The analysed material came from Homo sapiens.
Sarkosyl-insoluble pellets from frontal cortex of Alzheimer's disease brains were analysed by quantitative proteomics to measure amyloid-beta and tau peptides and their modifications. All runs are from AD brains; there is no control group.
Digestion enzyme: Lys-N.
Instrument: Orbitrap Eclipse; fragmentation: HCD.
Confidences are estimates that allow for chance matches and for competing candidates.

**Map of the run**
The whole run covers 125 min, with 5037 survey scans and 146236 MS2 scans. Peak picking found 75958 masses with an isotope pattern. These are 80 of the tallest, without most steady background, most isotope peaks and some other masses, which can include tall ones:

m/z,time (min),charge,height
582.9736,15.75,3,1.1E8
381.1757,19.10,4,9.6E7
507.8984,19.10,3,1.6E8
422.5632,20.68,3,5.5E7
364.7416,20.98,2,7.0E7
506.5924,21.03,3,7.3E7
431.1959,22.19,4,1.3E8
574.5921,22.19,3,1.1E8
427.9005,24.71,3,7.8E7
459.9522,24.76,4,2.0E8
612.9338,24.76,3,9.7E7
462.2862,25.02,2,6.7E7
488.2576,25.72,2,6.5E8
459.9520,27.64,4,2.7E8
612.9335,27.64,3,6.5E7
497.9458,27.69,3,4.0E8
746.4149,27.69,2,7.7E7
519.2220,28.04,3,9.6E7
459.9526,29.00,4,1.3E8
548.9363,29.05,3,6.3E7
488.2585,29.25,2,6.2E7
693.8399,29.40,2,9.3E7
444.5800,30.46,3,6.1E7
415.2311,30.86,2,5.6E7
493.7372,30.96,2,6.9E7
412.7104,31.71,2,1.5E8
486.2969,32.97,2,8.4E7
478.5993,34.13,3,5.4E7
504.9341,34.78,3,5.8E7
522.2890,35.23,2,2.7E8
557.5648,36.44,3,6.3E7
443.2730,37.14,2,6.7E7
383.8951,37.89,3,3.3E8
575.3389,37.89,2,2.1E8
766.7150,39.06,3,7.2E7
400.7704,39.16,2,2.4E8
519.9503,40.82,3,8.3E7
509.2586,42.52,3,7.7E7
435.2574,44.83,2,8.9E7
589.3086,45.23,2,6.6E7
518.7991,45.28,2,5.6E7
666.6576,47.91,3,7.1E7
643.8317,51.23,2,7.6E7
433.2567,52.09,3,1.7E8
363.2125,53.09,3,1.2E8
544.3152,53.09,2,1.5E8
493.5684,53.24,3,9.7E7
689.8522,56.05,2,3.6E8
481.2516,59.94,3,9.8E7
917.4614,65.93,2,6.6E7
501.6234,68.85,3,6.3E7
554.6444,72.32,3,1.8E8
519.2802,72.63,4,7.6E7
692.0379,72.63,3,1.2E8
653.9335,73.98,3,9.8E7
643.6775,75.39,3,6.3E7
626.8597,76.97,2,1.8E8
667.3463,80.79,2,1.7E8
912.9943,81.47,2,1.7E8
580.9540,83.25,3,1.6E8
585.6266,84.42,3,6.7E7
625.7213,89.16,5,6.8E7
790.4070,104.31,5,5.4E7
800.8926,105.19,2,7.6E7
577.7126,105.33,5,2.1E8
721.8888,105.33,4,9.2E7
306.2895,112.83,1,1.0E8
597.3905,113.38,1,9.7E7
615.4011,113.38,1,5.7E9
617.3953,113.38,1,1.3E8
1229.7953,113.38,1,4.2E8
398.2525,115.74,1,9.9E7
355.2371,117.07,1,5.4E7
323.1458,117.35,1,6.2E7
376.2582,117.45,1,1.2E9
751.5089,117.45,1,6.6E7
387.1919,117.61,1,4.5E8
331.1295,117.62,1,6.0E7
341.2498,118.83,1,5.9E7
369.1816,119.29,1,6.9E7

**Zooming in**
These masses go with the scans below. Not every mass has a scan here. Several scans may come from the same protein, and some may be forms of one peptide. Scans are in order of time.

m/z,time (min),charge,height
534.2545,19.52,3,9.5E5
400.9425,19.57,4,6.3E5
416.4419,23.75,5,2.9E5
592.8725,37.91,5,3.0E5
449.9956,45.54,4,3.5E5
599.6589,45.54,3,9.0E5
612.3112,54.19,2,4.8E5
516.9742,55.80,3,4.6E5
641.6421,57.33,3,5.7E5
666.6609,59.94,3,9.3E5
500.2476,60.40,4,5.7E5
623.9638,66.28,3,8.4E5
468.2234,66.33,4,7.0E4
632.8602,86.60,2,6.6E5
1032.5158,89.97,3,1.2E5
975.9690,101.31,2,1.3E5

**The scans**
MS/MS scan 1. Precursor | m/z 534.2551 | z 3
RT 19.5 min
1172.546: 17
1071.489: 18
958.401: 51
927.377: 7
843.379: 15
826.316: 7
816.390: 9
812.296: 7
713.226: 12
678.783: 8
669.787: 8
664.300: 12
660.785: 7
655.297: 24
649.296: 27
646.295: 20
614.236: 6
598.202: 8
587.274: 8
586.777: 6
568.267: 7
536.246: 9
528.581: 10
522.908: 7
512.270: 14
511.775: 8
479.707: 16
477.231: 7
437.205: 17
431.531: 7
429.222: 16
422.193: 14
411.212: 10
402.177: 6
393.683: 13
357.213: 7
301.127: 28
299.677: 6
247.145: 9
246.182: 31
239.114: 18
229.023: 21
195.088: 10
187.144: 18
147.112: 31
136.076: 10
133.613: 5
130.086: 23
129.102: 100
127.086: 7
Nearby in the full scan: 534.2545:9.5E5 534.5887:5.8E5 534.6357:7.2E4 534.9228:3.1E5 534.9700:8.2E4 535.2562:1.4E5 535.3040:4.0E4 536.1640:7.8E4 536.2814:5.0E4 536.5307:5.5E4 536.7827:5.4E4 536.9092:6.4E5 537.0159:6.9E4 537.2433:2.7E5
Proposed peptide: KYHTIN[Deamidated]GHNC[Carbamidomethyl]EVK
Match confidence: very strong
Peak assignments: y1-H2O (129.102); y1-NH3 (130.086); Imm-Y (136.076); y1 (147.112); internal-GH (195.088); internal-HT (239.114); y2 (246.182); internal-YH (301.127); y3-H2O (357.213); y6++ (393.683); internal-YHT (402.177); b3-H2O (411.212); y7++ (422.193); b3 (429.222); y11+++ (437.205); y8++ (479.707); b4-H2O (512.270); parent-NH3+++ (528.581); y9++ (536.246); y10++ (586.777); y10++ isotope (587.274); y11-H2O++ (646.295); y5 (649.296); y11++ (655.297); b11-NH3++ (669.787); y7 (843.379); y8 (958.401); y9 (1071.489); y10 (1172.546)

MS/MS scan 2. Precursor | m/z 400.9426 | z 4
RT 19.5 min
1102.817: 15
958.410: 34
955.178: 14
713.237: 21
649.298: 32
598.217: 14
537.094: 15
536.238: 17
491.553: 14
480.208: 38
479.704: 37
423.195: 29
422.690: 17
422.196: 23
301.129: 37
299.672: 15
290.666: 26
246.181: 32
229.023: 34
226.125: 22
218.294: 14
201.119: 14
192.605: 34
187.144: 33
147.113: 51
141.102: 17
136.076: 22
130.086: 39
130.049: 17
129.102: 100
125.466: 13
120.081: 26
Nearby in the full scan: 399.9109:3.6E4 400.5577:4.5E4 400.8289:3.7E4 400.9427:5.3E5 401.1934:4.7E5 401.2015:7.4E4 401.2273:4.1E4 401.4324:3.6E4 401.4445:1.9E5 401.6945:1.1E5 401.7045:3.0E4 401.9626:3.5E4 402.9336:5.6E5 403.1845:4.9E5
The same neutral mass as scan 1, at another charge and at about the same time. Recurring here: scan 1's y1, y2, y5, y7++, y8, y8++ and y9++.
Proposed peptide: KYHTIN[Deamidated]GHNC[Carbamidomethyl]EVK
Match confidence: strong
Peak assignments: y1-H2O (129.102); y1-NH3 (130.086); Imm-Y (136.076); y1 (147.113); y2 (246.181); y7++ (422.196); internal-IN[Deamidated]GH (423.195); y8++ (479.704); y8++ isotope (480.208); y12+++ (491.553); y9++ (536.238); y5 (649.298); y8 (958.410)

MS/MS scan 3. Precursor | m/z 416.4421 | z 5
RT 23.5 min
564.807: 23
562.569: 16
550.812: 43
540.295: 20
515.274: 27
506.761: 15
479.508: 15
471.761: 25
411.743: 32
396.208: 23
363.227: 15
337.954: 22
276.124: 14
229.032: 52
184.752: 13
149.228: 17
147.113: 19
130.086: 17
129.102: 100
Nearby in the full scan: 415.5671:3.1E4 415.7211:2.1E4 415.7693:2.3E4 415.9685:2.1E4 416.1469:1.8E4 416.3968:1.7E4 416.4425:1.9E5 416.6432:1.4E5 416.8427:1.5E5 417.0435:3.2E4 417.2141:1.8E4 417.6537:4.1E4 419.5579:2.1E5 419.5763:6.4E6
Proposed peptide: KRAVSREDSVKPGAHLTVK
Match confidence: strong
Peak assignments: y1-H2O (129.102); y1-NH3 (130.086); y1 (147.113); y8++ (411.743); b8++ (471.761); b9-NH3++ (506.761); b9++ (515.274); b15+++ (540.295); b10++ (564.807)

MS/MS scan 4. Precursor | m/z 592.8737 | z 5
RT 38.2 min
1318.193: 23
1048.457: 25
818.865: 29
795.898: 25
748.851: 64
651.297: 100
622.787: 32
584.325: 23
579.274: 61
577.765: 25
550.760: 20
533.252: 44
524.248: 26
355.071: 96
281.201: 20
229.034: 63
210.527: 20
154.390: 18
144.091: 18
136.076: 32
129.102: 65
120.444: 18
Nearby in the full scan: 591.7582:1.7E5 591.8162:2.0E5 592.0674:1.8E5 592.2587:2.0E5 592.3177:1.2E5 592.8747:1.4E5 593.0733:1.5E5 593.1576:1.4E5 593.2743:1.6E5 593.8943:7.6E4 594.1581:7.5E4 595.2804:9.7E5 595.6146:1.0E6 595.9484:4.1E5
Proposed peptide: KGGSFGGRSSGSPYGGGYGSGGGSGGYGSRRF
Match confidence: weak
Peak assignments: Imm-Y (136.076); b12-H2O++ (524.248); b12++ (533.252); y11++ (550.760); y12++ (579.274); y13++ (622.787); y14++ (651.297)

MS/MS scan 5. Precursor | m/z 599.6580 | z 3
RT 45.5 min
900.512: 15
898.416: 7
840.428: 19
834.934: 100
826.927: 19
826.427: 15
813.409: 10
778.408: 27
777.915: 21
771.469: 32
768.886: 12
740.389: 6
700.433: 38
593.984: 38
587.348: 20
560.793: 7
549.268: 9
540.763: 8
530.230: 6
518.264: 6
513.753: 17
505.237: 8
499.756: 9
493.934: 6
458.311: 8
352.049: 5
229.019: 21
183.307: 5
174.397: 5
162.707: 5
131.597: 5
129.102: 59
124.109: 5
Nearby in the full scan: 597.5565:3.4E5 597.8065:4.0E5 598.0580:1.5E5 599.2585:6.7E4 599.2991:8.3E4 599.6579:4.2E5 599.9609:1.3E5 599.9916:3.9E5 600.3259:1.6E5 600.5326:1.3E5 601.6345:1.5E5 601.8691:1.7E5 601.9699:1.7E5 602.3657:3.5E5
Proposed peptide: KNSRPEANEALERGLL
Match confidence: strong
Peak assignments: y4 (458.311); b9-NH3++ (505.237); b9++ (513.753); b10++ (549.268); y5 (587.348); parent-NH3+++ (593.984); y6 (700.433); y7 (771.469); y14++ (777.915); y15-NH3++ (826.427); y15-NH3++ isotope (826.927); y15++ (834.934); y8 (900.512)

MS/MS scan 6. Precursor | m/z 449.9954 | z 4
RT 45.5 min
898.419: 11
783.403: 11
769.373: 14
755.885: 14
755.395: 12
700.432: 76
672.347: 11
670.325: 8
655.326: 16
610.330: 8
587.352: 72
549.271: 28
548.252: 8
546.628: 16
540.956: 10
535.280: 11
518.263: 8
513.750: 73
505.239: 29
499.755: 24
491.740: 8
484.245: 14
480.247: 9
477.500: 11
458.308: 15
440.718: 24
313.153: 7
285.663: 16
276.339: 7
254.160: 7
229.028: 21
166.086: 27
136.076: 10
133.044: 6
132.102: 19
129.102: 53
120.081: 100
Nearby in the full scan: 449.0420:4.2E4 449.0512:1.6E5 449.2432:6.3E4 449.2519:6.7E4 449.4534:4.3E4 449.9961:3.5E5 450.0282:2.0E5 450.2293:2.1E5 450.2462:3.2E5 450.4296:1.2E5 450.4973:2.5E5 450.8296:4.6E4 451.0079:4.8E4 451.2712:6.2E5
The same neutral mass as scan 5, in a different charge state and at about the same time. Recurring here: that scan's b9++, b10++, y4, y5 and y6.
Proposed peptide: KNSRPEANEALERGLL
Match confidence: strong
Peak assignments: y1 (132.102); internal-RP (254.160); y5-NH3++ (285.663); b3-NH3 (313.153); b8-NH3++ (440.718); y4 (458.308); b9-NH3++ (505.239); b9++ (513.750); b14+++ (518.263); b10++ (549.271); y5 (587.352); b12++ (670.325); y6 (700.432); b7 (783.403)

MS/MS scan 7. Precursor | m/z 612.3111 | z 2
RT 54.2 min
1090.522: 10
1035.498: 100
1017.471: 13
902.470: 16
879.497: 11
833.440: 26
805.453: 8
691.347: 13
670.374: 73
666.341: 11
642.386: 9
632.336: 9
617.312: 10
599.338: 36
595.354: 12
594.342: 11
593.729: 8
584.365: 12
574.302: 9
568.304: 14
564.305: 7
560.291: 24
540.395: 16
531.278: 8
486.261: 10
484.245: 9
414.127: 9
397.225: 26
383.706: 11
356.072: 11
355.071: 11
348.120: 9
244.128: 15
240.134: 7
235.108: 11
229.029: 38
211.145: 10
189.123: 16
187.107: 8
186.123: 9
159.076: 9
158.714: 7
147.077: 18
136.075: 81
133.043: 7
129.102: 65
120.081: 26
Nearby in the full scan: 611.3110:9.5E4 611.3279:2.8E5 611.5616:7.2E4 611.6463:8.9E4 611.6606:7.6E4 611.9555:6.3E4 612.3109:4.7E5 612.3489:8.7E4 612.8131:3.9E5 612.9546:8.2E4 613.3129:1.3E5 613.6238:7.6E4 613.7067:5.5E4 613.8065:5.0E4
Proposed peptide: KEVEIAYSDVA
Match confidence: very strong
Peak assignments: Imm-Y (136.075); y2 (189.123); internal-AY (235.108); b2-H2O (240.134); b5 (599.338); a6 (642.386); b6 (670.374); b7 (833.440); b8-H2O (902.470); b9 (1035.498)

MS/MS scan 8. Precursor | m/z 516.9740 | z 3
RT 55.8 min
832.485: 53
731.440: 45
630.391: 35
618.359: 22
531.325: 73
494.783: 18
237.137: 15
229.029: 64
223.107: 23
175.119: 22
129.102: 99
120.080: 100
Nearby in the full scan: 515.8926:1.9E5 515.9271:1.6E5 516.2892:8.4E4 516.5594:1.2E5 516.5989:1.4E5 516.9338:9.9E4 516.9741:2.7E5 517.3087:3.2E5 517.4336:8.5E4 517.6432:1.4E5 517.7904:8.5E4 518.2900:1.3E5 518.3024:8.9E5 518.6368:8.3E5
Proposed peptide: KGVVFSVTTVDLKR
Match confidence: strong
Peak assignments: Imm-F (120.080); y1 (175.119); b5 (531.325); b6 (618.359); y5 (630.391); y6 (731.440); y7 (832.485)

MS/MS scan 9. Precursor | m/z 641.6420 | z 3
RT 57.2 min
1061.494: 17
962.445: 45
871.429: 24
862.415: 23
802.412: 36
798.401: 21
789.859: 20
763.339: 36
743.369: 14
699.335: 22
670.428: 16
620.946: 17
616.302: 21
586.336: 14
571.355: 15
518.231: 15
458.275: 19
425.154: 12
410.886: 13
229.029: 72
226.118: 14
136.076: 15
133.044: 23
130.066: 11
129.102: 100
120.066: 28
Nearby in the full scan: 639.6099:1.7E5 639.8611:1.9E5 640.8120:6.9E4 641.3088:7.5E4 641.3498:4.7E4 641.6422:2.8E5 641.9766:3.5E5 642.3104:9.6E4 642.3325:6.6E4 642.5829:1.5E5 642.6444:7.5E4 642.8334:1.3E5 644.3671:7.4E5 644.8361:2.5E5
Proposed peptide: KWGTLTDC[Carbamidomethyl]VVM[Oxidation]RDPQT
Match confidence: very strong
Peak assignments: y1 (120.066); Imm-C(cam) (133.044); b5 (586.336); y5 (616.302); y6 (763.339); b13++ (789.859); b7 (802.412); y7 (862.415); b8 (962.445); b9 (1061.494)

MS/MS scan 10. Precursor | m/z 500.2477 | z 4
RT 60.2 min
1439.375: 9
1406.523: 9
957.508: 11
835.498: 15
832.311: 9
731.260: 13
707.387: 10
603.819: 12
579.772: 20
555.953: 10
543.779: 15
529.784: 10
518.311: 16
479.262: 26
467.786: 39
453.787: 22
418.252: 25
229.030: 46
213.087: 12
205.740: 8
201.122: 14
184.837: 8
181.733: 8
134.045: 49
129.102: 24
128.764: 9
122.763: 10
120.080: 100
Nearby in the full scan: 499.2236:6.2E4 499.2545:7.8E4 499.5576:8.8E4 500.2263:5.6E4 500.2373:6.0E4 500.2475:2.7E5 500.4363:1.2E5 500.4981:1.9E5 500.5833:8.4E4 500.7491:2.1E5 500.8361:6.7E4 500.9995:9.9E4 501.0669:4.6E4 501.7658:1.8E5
Proposed peptide: KKRGFAFVTFDDHDTVD
Match confidence: strong
Peak assignments: Imm-F (120.080); b2++ (129.102); y1 (134.045); internal-VT (201.122); b7++ (418.252); b8++ (467.786); b9++ (518.311); b7 (835.498)

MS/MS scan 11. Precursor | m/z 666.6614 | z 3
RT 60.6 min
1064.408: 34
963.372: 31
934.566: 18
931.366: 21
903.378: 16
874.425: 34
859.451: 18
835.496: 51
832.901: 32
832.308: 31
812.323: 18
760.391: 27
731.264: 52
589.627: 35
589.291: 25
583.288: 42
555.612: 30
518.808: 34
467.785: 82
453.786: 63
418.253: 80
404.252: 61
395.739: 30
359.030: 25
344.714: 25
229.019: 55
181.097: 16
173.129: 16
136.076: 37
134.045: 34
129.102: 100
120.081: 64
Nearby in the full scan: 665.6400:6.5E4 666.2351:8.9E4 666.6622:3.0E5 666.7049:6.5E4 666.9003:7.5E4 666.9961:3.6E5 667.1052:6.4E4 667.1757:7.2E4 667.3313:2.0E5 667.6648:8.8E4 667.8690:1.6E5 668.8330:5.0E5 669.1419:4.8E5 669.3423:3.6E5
Same neutral mass as scan 10, in a different charge state and at about the same time. The peaks in common include that scan's b2++, b7, b7++, b8++ and y1.
Proposed peptide: KKRGFAFVTFDDHDTVD
Match confidence: strong
Peak assignments: Imm-F (120.081); b2++ (129.102); y1 (134.045); b6++ (344.714); b7++ (418.253); b8++ (467.785); b14++ (832.901); b7 (835.496); b15-H2O++ (874.425); b8 (934.566); y8 (963.372); y9 (1064.408)

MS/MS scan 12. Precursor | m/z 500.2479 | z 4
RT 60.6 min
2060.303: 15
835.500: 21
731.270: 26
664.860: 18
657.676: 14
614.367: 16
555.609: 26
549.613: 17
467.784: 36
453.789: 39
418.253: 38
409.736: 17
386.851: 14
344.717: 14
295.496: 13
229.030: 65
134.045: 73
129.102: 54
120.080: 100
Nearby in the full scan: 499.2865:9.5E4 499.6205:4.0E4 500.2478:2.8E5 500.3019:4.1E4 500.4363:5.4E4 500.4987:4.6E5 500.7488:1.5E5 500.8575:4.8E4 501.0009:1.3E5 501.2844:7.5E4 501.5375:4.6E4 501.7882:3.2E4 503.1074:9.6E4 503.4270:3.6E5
Same neutral mass as scan 11, at another charge and at about the same time. Shared peaks include scan 11's b2++, b6++, b7, b7++, b8++ and y1.
Proposed peptide: KKRGFAFVTFDDHDTVD
Match confidence: strong
Peak assignments: Imm-F (120.080); b2++ (129.102); y1 (134.045); b6++ (344.717); b7-NH3++ (409.736); b7++ (418.253); b8++ (467.784); b14+++ (555.609); b7 (835.500)

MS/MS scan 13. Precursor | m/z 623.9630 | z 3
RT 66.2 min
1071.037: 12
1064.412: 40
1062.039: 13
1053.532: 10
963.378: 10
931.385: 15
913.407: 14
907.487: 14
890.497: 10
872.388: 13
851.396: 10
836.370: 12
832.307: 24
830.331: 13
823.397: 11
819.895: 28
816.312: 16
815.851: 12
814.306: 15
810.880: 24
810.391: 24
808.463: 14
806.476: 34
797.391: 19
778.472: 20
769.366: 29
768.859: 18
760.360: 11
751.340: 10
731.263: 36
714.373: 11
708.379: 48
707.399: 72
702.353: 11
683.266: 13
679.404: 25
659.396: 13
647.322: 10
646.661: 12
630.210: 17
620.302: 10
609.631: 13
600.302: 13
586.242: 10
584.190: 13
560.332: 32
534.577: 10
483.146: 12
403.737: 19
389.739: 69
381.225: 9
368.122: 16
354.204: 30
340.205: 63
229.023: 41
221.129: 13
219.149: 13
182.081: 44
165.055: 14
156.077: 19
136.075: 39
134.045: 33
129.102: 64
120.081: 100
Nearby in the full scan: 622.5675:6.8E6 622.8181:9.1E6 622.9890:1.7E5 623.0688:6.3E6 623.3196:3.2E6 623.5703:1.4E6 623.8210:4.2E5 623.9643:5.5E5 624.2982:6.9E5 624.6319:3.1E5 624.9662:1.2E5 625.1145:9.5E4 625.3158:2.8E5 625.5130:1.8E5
Against scan 10, the neutral mass is about 128.09 Da lighter. Recurring here: scan 10's y1. Shifted by that mass, divided by the ion's charge: that scan's b7 to 707.399 (b6 here), b7++ to 354.204 (b6++ here), b8++ to 403.737 (b7++ here).
Proposed peptide: KRGFAFVTFDDHDTVD
Match confidence: very strong
Peak assignments: Imm-F (120.081); y1 (134.045); b6++ (354.204); internal-DDH (368.122); b7++ (403.737); internal-DDHD (483.146); b5 (560.332); y5 (586.242); a6 (679.404); y6-H2O (683.266); b12-H2O++ (702.353); b6 (707.399); b13-NH3++ (760.360); b13++ (768.859); b13++ isotope (769.366); a7 (778.472); b7 (806.476); b14-H2O++ (810.391); b14-NH3++ (810.880); y7 (816.312); b8-NH3 (890.497); y8 (963.378); y9 (1064.412)

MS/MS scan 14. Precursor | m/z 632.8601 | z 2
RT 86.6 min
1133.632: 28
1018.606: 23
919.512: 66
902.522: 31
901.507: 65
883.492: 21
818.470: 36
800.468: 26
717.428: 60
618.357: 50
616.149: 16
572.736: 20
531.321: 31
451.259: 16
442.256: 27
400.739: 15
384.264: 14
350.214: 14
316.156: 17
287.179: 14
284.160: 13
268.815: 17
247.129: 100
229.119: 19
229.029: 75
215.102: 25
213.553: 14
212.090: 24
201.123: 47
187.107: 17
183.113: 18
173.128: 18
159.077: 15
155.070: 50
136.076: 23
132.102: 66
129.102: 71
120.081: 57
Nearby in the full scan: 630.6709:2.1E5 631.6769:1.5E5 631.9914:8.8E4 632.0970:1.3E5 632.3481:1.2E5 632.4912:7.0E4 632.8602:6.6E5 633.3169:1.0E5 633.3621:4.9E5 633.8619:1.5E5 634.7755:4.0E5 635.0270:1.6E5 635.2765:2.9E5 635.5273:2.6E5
Proposed peptide: KGVVFSVTTVDL
Match confidence: very strong
Peak assignments: Imm-F (120.081); y1 (132.102); internal-VT-CO (173.128); internal-VT-H2O (183.113); internal-SV (187.107); internal-VT (201.123); internal-VD (215.102); y2-H2O (229.119); y2 (247.129); b7-H2O++ (350.214); b4 (384.264); b8-H2O++ (400.739); b9-H2O++ (451.259); b5 (531.321); b6 (618.357); b7 (717.428); b8-H2O (800.468); b8 (818.470); b9-H2O (901.507); b9 (919.512); b10 (1018.606); b11 (1133.632)

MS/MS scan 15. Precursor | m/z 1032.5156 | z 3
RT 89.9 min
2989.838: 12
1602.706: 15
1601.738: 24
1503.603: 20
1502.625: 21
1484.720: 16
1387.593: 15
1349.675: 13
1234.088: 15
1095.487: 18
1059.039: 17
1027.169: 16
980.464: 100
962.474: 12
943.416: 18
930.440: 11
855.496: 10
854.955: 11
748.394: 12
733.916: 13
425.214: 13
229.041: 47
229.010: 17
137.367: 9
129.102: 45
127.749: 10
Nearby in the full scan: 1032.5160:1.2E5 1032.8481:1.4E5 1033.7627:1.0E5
Proposed peptide: KSALTIQLIQNHFVDEYDPTIEDSYR
Match confidence: weak
Peak assignments: y3 (425.214); y15++ (943.416); y8 (980.464); y9 (1095.487); y11 (1387.593); y12 (1502.625)

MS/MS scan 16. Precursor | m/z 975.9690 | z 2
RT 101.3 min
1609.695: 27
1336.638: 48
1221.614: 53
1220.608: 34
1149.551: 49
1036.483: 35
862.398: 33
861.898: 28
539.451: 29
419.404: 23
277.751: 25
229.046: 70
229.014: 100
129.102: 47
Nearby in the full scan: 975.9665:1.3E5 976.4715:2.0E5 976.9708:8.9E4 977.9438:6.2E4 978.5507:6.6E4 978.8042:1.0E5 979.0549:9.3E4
Proposed peptide: KFLDGNEMTLADC[Carbamidomethyl]NLLP
Match confidence: strong
Peak assignments: b15++ (861.898); b15++ isotope (862.398); b9 (1036.483); b10 (1149.551); b11 (1220.608); b14 (1609.695)

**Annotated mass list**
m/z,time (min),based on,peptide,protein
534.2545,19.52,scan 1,KYHTIN[Deamidated]GHNC[Carbamidomethyl]EVK,HNRNPA3
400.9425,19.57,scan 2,KYHTIN[Deamidated]GHNC[Carbamidomethyl]EVK,HNRNPA3
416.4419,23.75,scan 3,KRAVSREDSVKPGAHLTVK,HNRNPA3
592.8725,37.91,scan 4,KGGSFGGRSSGSPYGGGYGSGGGSGGYGSRRF (uncertain),"HNRNPA3, if the peptide is right"
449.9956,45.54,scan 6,KNSRPEANEALERGLL,CLIC4
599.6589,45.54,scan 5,KNSRPEANEALERGLL,CLIC4
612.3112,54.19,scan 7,KEVEIAYSDVA,CLIC4
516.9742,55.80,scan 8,KGVVFSVTTVDLKR,CLIC4
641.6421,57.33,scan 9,KWGTLTDC[Carbamidomethyl]VVM[Oxidation]RDPQT,HNRNPA3
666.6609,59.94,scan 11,KKRGFAFVTFDDHDTVD,HNRNPA3
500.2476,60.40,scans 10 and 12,KKRGFAFVTFDDHDTVD,HNRNPA3
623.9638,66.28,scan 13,KRGFAFVTFDDHDTVD,HNRNPA3
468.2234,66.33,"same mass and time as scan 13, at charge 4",KRGFAFVTFDDHDTVD,HNRNPA3
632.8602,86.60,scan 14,KGVVFSVTTVDL,CLIC4
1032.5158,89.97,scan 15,KSALTIQLIQNHFVDEYDPTIEDSYR (uncertain),"KRAS (or a close relative), if the peptide is right"
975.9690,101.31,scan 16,KFLDGNEMTLADC[Carbamidomethyl]NLLP,CLIC4

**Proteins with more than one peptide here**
- Scans 1, 2, 3, 9, 10, 11, 12 and 13: 5 peptides of Heterogeneous nuclear ribonucleoprotein A3 (HNRNPA3, P51991). These scans cover residues 57-72, 108-126, 165-181 and 187-199 of its 378 residues. Scan 4 may belong here too.
- Scans 5, 6, 7, 8, 14 and 16: 5 peptides of Chloride intracellular channel protein 4 (CLIC4, Q9Y696). These scans cover residues 48-61, 130-145, 177-193 and 238-248 of its 253 residues.